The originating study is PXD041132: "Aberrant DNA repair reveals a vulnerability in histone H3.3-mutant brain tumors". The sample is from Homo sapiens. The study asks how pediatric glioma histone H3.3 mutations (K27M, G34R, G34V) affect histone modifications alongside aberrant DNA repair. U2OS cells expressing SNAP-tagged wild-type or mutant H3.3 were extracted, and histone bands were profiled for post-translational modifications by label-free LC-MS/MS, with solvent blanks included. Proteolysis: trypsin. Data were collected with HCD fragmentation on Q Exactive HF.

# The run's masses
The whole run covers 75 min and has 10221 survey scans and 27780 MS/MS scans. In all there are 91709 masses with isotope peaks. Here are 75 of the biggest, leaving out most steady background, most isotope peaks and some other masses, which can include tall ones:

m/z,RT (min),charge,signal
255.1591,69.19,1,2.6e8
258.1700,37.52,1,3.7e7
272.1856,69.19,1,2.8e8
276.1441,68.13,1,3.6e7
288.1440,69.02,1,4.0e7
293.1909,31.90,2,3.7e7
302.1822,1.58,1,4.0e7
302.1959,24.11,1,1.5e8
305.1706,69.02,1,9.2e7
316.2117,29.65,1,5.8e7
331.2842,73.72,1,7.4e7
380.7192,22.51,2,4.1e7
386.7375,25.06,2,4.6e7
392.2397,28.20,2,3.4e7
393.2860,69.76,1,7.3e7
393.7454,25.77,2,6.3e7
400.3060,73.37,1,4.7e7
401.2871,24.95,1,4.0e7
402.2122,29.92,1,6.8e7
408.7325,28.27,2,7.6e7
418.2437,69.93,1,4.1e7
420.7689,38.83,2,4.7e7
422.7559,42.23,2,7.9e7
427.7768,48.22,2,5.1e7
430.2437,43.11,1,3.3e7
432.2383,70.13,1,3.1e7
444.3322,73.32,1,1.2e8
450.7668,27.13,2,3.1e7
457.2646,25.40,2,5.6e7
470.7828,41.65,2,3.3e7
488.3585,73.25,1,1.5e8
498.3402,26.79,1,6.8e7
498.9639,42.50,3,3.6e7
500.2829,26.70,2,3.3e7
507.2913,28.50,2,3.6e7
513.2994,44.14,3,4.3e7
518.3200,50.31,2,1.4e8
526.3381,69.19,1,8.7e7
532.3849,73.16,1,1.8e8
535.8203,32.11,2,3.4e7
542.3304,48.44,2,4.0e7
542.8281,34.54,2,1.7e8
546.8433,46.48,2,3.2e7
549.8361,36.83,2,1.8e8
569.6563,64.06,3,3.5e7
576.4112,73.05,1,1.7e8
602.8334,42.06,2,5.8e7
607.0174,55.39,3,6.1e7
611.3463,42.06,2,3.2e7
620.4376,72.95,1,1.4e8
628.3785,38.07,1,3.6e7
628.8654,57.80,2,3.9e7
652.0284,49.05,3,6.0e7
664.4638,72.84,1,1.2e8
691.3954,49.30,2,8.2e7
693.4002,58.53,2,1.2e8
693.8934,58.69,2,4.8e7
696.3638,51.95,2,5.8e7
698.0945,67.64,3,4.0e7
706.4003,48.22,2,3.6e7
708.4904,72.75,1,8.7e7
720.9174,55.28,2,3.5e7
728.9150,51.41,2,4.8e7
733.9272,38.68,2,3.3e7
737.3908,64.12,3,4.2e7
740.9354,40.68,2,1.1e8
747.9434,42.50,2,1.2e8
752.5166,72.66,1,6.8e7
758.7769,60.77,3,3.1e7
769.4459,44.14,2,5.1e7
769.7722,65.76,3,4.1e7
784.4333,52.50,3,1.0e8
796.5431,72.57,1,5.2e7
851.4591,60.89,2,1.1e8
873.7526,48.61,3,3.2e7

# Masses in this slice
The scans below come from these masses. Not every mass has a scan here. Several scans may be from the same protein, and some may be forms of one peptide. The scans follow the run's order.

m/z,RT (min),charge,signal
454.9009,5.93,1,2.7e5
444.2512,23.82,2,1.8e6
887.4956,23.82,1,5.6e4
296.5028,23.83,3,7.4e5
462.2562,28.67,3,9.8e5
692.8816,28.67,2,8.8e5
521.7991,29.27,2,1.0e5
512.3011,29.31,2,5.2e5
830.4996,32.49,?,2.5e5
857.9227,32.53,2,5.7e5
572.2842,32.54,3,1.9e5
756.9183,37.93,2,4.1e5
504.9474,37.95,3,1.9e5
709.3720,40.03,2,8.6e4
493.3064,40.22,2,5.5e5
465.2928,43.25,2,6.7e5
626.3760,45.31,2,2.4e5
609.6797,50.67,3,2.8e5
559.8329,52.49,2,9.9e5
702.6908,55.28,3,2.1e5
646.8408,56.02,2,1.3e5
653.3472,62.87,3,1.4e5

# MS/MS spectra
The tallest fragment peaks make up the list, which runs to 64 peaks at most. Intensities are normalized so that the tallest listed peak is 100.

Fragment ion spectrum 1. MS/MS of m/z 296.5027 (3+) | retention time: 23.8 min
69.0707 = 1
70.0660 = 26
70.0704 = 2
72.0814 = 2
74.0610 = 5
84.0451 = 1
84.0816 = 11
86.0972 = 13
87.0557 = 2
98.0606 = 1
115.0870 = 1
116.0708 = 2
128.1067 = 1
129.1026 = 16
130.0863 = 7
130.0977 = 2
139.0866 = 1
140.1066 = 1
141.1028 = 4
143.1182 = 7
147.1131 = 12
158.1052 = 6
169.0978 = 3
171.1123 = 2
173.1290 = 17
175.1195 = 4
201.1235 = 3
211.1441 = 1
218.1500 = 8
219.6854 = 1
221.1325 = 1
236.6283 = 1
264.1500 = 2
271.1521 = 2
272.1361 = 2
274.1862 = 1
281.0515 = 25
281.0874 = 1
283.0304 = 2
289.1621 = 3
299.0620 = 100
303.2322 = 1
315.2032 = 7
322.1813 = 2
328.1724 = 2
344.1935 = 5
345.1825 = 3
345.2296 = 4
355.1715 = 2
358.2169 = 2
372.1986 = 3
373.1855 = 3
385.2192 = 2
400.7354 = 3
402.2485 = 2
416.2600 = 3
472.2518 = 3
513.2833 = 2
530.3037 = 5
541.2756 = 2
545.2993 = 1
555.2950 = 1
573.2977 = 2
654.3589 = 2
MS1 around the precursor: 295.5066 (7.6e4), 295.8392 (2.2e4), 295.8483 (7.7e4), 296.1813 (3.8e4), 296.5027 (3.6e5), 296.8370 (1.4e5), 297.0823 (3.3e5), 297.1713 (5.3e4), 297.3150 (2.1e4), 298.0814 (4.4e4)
Peak labels: y1 (147.1131), y1^2 (74.0610), y2 (218.1500), y3 (315.2032), y3^2 (158.1052), y6^2 (344.1935), y7^2 (400.7354), b2 (201.1235), b4 (472.2518), b4^2 (236.6283), b5 (573.2977), y1-H2O (129.1026), y1-NH3 (130.0863), b5-H2O (555.2950), a2 (173.1290), int RDT-H2O (355.1715), int RDT (373.1855), int IRD (385.2192), imm P (70.0660), imm K-NH3 (84.0816), imm L/I (86.0972)
Putative peptide: SIRDTPAK
Match probability: 99%
Protein: Nucleophosmin (NPM1, P06748)

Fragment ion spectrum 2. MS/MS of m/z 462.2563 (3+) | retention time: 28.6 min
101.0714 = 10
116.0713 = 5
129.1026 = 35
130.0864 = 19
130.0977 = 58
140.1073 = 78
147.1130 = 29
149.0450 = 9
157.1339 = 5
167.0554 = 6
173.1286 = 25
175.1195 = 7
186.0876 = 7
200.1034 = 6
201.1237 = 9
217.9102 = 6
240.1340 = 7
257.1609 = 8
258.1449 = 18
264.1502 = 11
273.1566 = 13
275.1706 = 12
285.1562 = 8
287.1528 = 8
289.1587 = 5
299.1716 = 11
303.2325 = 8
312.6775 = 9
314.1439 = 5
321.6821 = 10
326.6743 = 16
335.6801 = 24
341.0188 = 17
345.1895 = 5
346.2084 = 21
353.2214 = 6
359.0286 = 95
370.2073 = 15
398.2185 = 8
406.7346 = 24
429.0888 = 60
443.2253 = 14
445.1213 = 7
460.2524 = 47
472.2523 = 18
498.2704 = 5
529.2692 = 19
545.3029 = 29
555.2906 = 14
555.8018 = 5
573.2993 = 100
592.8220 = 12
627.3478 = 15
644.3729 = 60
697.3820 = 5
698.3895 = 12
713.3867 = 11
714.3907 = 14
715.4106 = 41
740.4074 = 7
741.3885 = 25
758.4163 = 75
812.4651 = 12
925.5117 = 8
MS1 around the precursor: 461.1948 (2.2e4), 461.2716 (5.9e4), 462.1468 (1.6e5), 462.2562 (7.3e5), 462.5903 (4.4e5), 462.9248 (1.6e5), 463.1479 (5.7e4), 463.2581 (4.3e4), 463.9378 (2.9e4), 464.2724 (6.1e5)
Compared with scan 1, this peptide measures about 497.26 Da heavier. Shared peaks include scan 1's b2, b4, b5 and y1. Shifted by that mass, divided by the ion's charge: that scan's y2 to 715.4106 (y6 here), y3 to 812.4651 (y7 here), y3^2 to 406.7346 (y7^2 here), y6^2 to 592.8220 (y10^2 here).
Peak labels: y1 (147.1130), y2 (275.1706), y3 (346.2084), y4 (460.2524), y5 (644.3729), y6 (715.4106), y7 (812.4651), y7^2 (406.7346), y10^2 (592.8220), b2 (201.1237), b4 (472.2523), b5 (573.2993), b5^2 (287.1528), b6^2 (335.6801), b7 (741.3885), b8 (925.5117), b10^2 (555.8018), y1-H2O (129.1026), y1-NH3 (130.0864), y2-H2O (257.1609), y2-NH3 (258.1449), y4-NH3 (443.2253), y5-NH3 (627.3478), y6-NH3 (698.3895), y7-NH3^2 (398.2185), b5-H2O (555.2906), b6-H2O^2 (326.6743), a2 (173.1286), a5 (545.3029), int NA (186.0876), int AQ (200.1034), int K(+56.03)N (299.1716), int NAQ (314.1439), int PAK(+56.03) (353.2214), int AK(+56.03)N (370.2073), int K(+56.03)NAQ (498.2704), imm Q (101.0714)
Putative peptide: SIRDTPAK(+56.03)NAQK
Match probability: 90%
Protein: Nucleophosmin (NPM1, P06748)

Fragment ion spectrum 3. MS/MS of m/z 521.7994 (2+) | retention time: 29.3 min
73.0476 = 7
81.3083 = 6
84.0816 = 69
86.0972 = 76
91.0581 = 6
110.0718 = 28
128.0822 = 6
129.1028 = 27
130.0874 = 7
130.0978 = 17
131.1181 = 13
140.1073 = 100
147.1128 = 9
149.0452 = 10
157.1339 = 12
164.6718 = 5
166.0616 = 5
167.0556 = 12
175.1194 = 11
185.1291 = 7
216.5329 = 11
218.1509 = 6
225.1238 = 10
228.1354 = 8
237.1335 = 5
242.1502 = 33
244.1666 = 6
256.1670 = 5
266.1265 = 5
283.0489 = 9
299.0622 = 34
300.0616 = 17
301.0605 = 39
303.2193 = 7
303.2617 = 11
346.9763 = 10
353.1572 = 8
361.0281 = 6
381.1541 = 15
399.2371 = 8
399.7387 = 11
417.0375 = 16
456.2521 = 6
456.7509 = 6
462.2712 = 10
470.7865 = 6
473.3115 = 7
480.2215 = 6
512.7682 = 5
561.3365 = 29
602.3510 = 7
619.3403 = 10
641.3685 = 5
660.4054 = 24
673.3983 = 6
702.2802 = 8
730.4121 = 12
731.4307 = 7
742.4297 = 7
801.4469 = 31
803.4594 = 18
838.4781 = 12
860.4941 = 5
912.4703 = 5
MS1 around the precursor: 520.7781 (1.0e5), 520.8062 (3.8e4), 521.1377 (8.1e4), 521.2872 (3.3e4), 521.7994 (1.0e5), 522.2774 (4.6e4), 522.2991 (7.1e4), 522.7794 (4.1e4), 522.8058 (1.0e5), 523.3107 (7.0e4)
Peak labels: y1 (147.1128), y2 (218.1509), y4 (473.3115), y5 (602.3510), y6 (673.3983), y7 (730.4121), y8 (801.4469), b2 (242.1502), y1-H2O (129.1028), y1-NH3 (130.0874), y9-NH3 (912.4703), y9-H2O^2 (456.2521), y9-NH3^2 (456.7509), b2-NH3 (225.1238), imm K-NH3 (84.0816), imm L/I (86.0972)
Putative peptide: IQAGAEAK(+56.03)AK
Match probability: 90%
Protein: Melanoma-associated antigen D2 (MAGED2, Q9UNF1)

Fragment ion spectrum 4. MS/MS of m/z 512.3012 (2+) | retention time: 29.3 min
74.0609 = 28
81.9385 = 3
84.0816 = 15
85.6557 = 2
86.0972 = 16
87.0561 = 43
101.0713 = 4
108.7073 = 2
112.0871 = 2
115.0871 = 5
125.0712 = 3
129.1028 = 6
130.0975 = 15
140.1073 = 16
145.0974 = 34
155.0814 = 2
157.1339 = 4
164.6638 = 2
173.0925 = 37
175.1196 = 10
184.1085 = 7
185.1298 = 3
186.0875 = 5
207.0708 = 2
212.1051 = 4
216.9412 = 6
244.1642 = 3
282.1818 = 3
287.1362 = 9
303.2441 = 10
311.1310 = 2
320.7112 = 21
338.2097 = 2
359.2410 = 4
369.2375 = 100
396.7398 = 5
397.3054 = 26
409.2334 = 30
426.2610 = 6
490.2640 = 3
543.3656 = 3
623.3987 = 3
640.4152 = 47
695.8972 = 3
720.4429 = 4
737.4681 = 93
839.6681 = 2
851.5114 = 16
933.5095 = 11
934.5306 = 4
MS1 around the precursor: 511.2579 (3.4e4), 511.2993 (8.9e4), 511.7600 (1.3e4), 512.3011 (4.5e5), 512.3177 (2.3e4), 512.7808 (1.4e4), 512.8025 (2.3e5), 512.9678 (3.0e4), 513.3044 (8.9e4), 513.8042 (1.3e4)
Peak labels: y1 (175.1196), y2 (359.2410), y3 (543.3656), y4 (640.4152), y4^2 (320.7112), y5 (737.4681), y5^2 (369.2375), y6 (851.5114), y6^2 (426.2610), b2 (173.0925), b3 (287.1362), y5-NH3 (720.4429), b2-H2O (155.0814), a1 (74.0609), a2 (145.0974), int NP-CO (184.1085), int AN (186.0875), int NP (212.1051), int PK(+56.03) (282.1818), imm N (87.0561), imm R-NH3 (112.0871)
Putative peptide: TANPPK(+56.03)K(+56.03)R
Match probability: 90%
Protein: Serine/threonine-protein phosphatase PP1-beta catalytic subunit (PPP1CB, P62140)

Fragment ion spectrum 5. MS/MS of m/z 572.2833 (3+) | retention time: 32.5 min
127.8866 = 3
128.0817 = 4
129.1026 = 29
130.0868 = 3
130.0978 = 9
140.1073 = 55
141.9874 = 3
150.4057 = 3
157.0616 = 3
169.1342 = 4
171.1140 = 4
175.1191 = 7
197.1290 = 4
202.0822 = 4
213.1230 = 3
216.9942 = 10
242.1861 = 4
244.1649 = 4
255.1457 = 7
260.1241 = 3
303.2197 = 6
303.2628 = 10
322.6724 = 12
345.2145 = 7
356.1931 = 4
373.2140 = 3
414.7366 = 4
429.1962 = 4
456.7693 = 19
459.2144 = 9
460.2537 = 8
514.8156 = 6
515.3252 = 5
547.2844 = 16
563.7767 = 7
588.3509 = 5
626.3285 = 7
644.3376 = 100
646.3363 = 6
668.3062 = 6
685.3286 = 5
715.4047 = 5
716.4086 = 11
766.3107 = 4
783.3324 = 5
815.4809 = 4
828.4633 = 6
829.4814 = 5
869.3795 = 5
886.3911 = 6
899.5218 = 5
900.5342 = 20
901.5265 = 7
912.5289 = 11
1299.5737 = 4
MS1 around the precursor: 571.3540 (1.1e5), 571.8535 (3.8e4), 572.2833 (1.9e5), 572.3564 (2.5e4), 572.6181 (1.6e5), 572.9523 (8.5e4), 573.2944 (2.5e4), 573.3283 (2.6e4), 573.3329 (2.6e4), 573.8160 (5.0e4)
Peak labels: y1 (175.1191), y4 (460.2537), y5 (547.2844), y6 (644.3376), y6^2 (322.6724), y7 (828.4633), y7^2 (414.7366), b2 (202.0822), b6 (685.3286), y2-NH3 (255.1457), y3-NH3 (356.1931), y6-H2O (626.3285), b6-NH3 (668.3062), b7-NH3 (783.3324), b8-H2O (869.3795)
Putative peptide: SNQNGK(+56.03)DSK(+56.03)PSSTPR
Match probability: 90%
Protein: Nucleophosmin (NPM1, P06748)

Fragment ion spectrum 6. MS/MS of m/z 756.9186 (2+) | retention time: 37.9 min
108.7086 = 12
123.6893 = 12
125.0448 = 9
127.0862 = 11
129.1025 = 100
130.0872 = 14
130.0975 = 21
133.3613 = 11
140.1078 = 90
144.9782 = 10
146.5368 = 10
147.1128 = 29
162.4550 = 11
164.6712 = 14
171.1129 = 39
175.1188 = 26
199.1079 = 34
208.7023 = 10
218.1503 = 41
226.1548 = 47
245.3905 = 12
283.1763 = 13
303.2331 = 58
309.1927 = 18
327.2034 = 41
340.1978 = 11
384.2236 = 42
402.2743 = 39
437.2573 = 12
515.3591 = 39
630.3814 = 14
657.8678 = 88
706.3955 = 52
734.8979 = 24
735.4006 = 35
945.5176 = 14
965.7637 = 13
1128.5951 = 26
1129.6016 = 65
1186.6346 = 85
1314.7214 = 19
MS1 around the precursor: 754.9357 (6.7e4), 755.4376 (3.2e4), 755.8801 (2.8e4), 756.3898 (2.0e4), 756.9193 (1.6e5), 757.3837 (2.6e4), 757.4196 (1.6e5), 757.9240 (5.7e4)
Peak labels: y1 (147.1128), y2 (218.1503), y3 (402.2743), y4 (515.3591), y5 (630.3814), y8 (945.5176), y10 (1129.6016), y11 (1186.6346), y12 (1314.7214), y12^2 (657.8678), y13^2 (706.3955), b2 (199.1079), b3 (327.2034), b4 (384.2236), y1-H2O (129.1025), y1-NH3 (130.0872), b3-H2O (309.1927), a2 (171.1129), int PK (226.1548), int PKG (283.1763)
Putative peptide: TPKGPSSVEDIK(+56.03)AK
Match probability: 90%
Protein: Nucleophosmin (NPM1, P06748)

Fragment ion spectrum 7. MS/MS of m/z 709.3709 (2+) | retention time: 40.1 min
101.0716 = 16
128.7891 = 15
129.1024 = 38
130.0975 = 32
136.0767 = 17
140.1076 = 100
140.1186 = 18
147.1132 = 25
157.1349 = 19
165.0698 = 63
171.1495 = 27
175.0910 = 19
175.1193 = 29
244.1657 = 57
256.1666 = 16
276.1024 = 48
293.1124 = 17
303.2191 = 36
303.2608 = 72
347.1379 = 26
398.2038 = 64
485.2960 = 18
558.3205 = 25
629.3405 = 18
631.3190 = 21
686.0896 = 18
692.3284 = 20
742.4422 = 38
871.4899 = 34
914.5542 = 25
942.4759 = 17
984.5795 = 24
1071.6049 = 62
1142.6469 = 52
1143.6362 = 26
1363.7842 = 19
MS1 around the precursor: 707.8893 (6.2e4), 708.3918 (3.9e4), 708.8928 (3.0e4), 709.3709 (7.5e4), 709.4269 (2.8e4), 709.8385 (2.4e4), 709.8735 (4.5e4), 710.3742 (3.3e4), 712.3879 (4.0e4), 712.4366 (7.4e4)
Peak labels: y1 (147.1132), y2 (244.1657), y6 (558.3205), y7 (742.4422), y8 (871.4899), y9 (984.5795), y10 (1071.6049), y11 (1142.6469), b2 (276.1024), b3 (347.1379), y1-H2O (129.1024), imm Q (101.0716)
Putative peptide: M(+15.99)QASIEK(+56.03)GGSLPK
Match probability: 90%
Protein: Nucleophosmin (NPM1, P06748)

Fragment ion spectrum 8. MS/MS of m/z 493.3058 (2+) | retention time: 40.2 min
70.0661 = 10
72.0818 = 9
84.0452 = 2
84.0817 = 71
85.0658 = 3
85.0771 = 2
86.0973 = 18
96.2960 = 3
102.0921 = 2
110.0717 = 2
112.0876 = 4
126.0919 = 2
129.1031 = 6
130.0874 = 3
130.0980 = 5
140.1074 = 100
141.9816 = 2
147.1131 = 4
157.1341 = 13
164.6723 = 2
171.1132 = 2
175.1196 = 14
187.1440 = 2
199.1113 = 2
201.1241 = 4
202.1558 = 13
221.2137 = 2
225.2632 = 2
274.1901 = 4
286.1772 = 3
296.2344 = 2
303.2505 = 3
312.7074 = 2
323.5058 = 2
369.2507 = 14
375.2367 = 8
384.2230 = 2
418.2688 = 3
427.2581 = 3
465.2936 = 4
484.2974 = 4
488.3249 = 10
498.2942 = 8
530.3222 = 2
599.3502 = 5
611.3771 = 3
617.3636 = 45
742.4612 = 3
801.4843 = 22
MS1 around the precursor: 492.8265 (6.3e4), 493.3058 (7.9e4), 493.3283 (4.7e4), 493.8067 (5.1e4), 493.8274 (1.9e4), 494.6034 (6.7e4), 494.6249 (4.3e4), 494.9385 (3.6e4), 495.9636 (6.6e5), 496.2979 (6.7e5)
Peak labels: y1 (175.1196), y2 (274.1901), y3 (375.2367), y4 (488.3249), y5 (617.3636), y6 (801.4843), b2 (369.2507), b3 (498.2942), b4 (611.3771), y5-H2O (599.3502), a1 (157.1341), prec-H2O^2 (484.2974), int K(+56.03)EI (427.2581), imm V (72.0818), imm E-H2O (84.0452), imm L/I (86.0973), imm R-NH3 (112.0876)
Putative peptide: K(+56.03)K(+56.03)EITVR
Match probability: 90%
Protein: Probable ATP-dependent RNA helicase DDX17 (DDX17, Q92841)

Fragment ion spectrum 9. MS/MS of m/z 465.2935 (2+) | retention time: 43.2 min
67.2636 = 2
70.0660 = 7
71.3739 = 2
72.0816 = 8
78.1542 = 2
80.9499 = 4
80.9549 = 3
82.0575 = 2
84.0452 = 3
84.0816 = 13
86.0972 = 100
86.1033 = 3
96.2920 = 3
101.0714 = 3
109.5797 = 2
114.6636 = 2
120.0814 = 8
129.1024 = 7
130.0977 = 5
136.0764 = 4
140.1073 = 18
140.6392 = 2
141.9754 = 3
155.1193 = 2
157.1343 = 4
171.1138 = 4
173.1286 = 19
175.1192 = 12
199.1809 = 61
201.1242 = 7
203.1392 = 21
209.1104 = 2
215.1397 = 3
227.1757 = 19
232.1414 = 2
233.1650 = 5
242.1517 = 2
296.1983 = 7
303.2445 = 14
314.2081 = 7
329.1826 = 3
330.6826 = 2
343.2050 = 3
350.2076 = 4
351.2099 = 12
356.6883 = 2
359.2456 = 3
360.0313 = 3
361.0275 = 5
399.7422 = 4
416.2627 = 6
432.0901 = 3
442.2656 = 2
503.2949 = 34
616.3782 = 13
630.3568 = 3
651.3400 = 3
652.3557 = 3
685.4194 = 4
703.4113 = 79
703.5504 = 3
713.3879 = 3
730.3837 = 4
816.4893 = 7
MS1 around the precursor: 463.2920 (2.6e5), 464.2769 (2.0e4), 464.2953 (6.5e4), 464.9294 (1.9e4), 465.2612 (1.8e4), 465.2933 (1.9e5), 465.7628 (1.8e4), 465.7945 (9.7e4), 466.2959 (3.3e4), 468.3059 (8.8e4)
Peak labels: y1 (175.1192), y3 (416.2627), y4 (503.2949), y5 (616.3782), y6 (703.4113), y7 (816.4893), b2 (227.1757), b3 (314.2081), y6-H2O^2 (343.2050), y7-H2O^2 (399.7422), b3-H2O (296.1983), a2 (199.1809), int LS-CO (173.1286), int LS (201.1242), int GK(+56.03) (242.1517), int SGK(+56.03) (329.1826), int ISGK(+56.03) (442.2656), imm L/I (86.0972)
Putative peptide: LLSISGK(+56.03)R
Match probability: 90%
Protein: Nucleophosmin (NPM1, P06748)

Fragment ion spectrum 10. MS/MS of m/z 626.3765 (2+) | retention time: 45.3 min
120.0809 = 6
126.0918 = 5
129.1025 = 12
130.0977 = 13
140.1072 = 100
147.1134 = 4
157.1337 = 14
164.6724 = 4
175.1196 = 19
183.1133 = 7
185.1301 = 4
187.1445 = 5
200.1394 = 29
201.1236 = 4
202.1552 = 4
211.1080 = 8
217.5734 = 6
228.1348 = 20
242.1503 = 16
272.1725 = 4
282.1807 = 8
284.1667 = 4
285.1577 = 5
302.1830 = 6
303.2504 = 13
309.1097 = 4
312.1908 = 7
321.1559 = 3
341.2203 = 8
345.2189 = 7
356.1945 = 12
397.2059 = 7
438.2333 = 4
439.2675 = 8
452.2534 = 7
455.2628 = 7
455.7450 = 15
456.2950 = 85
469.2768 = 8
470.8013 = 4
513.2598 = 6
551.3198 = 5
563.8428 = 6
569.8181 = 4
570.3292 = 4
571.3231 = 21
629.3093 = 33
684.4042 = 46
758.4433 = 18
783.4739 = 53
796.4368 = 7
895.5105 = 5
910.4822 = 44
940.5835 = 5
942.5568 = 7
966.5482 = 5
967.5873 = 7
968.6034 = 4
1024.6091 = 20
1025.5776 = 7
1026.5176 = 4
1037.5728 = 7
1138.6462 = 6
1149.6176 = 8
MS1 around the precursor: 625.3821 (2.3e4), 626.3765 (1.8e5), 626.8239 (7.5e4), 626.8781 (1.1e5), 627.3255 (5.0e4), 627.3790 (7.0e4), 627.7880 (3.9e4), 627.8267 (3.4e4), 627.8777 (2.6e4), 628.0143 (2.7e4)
Peak labels: y1 (175.1196), y3 (456.2950), y4 (571.3231), y5 (684.4042), y6 (783.4739), y7 (967.5873), y8 (1024.6091), y9 (1138.6462), b2 (228.1348), b3 (285.1577), b4 (469.2768), b6^2 (341.2203), y3-NH3 (439.2675), b2-NH3 (211.1080), b4-NH3 (452.2534), b5-NH3 (551.3198), a2 (200.1394), int GK(+56.03) (242.1503), int PK(+56.03) (282.1807), int NGK(+56.03) (356.1945), int DPK(+56.03) (397.2059), int NGK(+56.03)V (455.2628)
Putative peptide: LNGK(+56.03)VIDPK(+56.03)R
Match probability: 90%
Protein: Heterogeneous nuclear ribonucleoprotein D0 (HNRNPD, Q14103)

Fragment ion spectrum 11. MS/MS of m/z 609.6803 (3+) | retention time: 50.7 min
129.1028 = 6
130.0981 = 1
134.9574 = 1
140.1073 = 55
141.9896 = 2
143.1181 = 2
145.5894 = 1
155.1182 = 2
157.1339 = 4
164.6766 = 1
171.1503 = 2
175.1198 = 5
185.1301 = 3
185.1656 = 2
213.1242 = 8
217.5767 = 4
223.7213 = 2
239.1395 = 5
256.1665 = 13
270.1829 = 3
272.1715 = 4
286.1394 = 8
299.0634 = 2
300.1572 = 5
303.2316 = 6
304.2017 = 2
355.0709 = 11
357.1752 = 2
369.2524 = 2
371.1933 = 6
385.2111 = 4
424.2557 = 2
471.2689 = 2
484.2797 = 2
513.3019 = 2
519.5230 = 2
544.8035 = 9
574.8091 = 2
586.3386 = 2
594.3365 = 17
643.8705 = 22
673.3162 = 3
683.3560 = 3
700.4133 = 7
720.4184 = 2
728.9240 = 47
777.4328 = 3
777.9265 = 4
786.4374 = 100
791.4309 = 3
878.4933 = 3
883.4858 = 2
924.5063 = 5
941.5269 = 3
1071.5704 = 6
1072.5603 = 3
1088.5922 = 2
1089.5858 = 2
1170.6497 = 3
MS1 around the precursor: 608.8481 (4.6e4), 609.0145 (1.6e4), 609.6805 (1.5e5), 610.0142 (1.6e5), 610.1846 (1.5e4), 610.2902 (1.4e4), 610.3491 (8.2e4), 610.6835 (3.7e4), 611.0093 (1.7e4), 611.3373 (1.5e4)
Peak labels: y1 (175.1198), y2 (272.1715), y5 (586.3386), y8 (941.5269), y8^2 (471.2689), y9 (1088.5922), y9^2 (544.8035), y10^2 (594.3365), y11^2 (643.8705), y12^2 (700.4133), y13^2 (728.9240), y14^2 (786.4374), y15^2 (878.4933), b2 (256.1665), b3 (371.1933), y6-NH3 (683.3560), y8-NH3 (924.5063), y9-NH3 (1071.5704), y10-NH3 (1170.6497), y13-NH3^2 (720.4184), y14-H2O^2 (777.4328), y14-NH3^2 (777.9265), b2-NH3 (239.1395), int GLV (270.1829), int DGL (286.1394), int K(+56.03)D (300.1572), int K(+56.03)DG (357.1752), int GLVV (369.2524), int DGLV (385.2111), y9+i (1089.5858)
Putative peptide: AK(+56.03)DGLVVFGK(+56.03)NSARPR
Match probability: 90%
Protein: Secernin-1 (SCRN1, Q12765)

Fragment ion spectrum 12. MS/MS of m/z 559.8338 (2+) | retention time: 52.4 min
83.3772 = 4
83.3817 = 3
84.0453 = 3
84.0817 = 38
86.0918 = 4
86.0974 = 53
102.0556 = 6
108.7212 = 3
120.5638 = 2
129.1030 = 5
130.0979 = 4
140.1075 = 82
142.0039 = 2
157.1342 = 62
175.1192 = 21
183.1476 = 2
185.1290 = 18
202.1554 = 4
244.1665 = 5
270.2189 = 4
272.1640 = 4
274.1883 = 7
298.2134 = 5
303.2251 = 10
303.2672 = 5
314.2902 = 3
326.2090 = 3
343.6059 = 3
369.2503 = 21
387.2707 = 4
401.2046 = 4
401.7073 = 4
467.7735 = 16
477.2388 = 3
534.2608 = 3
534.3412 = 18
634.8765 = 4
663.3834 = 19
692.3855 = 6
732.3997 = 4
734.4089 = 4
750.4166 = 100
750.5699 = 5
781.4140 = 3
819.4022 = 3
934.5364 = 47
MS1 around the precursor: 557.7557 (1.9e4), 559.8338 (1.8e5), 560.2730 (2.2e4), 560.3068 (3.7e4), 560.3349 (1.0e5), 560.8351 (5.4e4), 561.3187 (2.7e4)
Peak labels: y1 (175.1192), y2 (274.1883), y3 (387.2707), y4 (534.3412), y5 (663.3834), y6 (750.4166), y7 (934.5364), y7^2 (467.7735), b2 (185.1290), b3 (369.2503), b6 (732.3997), a2 (157.1342), int LK(+56.03)-CO (270.2189), int LK(+56.03) (298.2134), int K(+56.03)SE (401.2046), int SEFL (477.2388), imm E-H2O (84.0453), imm L/I (86.0974), imm E (102.0556)
Putative peptide: ALK(+56.03)SEFLVR
Match probability: 90%
Protein: Transcriptional regulator protein Pur-beta (PURB, Q96QR8) (or a close relative)

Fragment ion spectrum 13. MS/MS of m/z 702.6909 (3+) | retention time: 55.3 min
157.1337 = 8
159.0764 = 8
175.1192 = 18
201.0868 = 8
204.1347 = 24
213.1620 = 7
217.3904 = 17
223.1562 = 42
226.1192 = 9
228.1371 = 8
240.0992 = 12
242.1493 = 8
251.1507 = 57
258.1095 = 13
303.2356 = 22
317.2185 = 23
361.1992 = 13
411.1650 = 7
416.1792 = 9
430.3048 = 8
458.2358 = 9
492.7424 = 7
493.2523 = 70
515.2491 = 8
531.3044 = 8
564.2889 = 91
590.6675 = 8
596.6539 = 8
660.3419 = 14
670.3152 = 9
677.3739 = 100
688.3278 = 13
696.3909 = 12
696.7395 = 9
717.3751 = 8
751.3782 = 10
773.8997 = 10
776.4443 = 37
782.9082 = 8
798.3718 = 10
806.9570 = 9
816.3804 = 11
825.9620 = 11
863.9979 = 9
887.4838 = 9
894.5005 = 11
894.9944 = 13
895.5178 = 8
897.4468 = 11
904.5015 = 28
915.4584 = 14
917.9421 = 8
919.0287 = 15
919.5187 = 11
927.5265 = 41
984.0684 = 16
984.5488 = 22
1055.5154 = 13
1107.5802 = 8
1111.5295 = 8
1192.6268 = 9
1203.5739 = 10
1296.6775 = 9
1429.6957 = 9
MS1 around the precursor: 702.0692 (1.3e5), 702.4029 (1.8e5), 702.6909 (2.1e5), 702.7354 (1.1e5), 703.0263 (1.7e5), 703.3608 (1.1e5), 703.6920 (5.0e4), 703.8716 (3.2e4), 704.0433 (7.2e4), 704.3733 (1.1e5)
Peak labels: y1 (175.1192), y4 (493.2523), y5 (564.2889), y6 (677.3739), y7 (776.4443), y8 (904.5015), b8 (688.3278), b10 (816.3804), b11 (915.4584), b11^2 (458.2358), b16 (1429.6957), y6-NH3 (660.3419), b8-H2O (670.3152), b10-H2O (798.3718), b11-H2O (897.4468), b12-H2O^2 (492.7424), b13-H2O (1055.5154), int SA (159.0764), int AE (201.0868), int VI (213.1620), int EQ-H2O (240.0992), int GK(+56.03) (242.1493), int EQ (258.1095), int SAEQ (416.1792)
Putative peptide: SSGSGAGK(+56.03)GAVSAEQVIAGFNR
Match probability: 40%
Competing matches: something else (prob. 60%)
Protein: Prefoldin subunit 2 (PFDN2, Q9UHV9), if the peptide is right

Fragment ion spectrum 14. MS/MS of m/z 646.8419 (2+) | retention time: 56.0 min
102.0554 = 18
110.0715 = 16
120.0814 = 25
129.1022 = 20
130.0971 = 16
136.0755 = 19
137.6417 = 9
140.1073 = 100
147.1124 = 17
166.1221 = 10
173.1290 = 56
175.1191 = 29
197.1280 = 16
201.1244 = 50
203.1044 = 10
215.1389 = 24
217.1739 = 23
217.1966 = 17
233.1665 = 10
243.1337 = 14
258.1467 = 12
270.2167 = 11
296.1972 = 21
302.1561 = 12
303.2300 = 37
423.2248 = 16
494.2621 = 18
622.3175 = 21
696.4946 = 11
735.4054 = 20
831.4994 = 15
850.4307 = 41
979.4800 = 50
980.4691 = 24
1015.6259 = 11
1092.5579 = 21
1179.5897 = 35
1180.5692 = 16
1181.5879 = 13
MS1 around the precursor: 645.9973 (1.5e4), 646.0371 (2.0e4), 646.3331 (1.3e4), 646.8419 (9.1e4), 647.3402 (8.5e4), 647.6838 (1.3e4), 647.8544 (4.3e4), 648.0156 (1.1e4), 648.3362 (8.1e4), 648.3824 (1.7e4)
Peak labels: y1 (147.1124), y3 (423.2248), y4 (494.2621), y5 (622.3175), y6 (735.4054), y7 (850.4307), y8 (979.4800), y9 (1092.5579), y10 (1179.5897), b2 (201.1244), y1-H2O (129.1022), y2-H2O (258.1467), b3-H2O (296.1972), a2 (173.1290), int LE-CO (215.1389), int LE (243.1337), imm E (102.0554), imm F (120.0814)
Putative peptide: ISLEDIQAFEK
Match probability: 99%
Protein: DnaJ homolog subfamily C member 9 (DNAJC9, Q8WXX5)

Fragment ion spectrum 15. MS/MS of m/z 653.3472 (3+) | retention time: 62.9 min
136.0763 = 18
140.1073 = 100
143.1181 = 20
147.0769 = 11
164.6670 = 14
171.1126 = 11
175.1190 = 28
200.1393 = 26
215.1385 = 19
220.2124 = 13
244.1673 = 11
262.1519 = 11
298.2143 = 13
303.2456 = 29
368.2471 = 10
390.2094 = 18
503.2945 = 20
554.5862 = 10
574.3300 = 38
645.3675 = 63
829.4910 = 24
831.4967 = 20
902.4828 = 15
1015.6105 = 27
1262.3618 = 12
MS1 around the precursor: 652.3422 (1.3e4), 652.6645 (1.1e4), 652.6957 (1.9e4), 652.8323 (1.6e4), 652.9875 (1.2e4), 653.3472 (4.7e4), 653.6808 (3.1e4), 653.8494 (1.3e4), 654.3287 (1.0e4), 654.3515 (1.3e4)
Peak labels: y1 (175.1190), y2 (262.1519), y3 (390.2094), y4 (503.2945), y5 (574.3300), y6 (645.3675), y7 (829.4910), a2 (215.1385)
Putative peptide: ELGLDEGVDSLK(+56.03)AAIQSR selected as M+1
Match probability: 40%
Competing matches: something else (prob. 60%)
Protein: DnaJ homolog subfamily C member 9 (DNAJC9, Q8WXX5), if the peptide is right

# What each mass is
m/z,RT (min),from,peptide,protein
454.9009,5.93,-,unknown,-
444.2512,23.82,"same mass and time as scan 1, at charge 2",SIRDTPAK,NPM1
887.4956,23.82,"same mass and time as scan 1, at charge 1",SIRDTPAK,NPM1
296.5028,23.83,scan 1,SIRDTPAK,NPM1
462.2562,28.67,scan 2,SIRDTPAK(+56.03)NAQK,NPM1
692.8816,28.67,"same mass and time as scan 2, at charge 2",SIRDTPAK(+56.03)NAQK,NPM1
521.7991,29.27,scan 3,IQAGAEAK(+56.03)AK,MAGED2
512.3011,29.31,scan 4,TANPPK(+56.03)K(+56.03)R,PPP1CB
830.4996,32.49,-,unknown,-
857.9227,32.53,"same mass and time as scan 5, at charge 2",SNQNGK(+56.03)DSK(+56.03)PSSTPR,NPM1
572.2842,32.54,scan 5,SNQNGK(+56.03)DSK(+56.03)PSSTPR,NPM1
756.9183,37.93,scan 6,TPKGPSSVEDIK(+56.03)AK,NPM1
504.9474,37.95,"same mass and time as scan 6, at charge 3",TPKGPSSVEDIK(+56.03)AK,NPM1
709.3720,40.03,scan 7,M(+15.99)QASIEK(+56.03)GGSLPK,NPM1
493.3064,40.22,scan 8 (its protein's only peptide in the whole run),K(+56.03)K(+56.03)EITVR,DDX17 (rests on one peptide)
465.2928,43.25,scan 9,LLSISGK(+56.03)R,NPM1
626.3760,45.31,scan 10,LNGK(+56.03)VIDPK(+56.03)R,HNRNPD
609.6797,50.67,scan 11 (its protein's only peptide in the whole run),AK(+56.03)DGLVVFGK(+56.03)NSARPR,SCRN1 (rests on one peptide)
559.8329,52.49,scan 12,ALK(+56.03)SEFLVR,PURB (or a close relative)
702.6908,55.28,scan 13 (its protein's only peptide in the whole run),SSGSGAGK(+56.03)GAVSAEQVIAGFNR (only a guess),"PFDN2, if the peptide is right (rests on one peptide)"
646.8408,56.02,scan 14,ISLEDIQAFEK,DNAJC9
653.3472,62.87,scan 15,ELGLDEGVDSLK(+56.03)AAIQSR selected as M+1 (only a guess),"DNAJC9, if the peptide is right"

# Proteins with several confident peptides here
- Scans 1, 2, 5, 6, 7 and 9: 6 peptides of Nucleophosmin (NPM1, P06748). These scans cover residues 135-142, 195-221 and 237-263 of its 294 residues.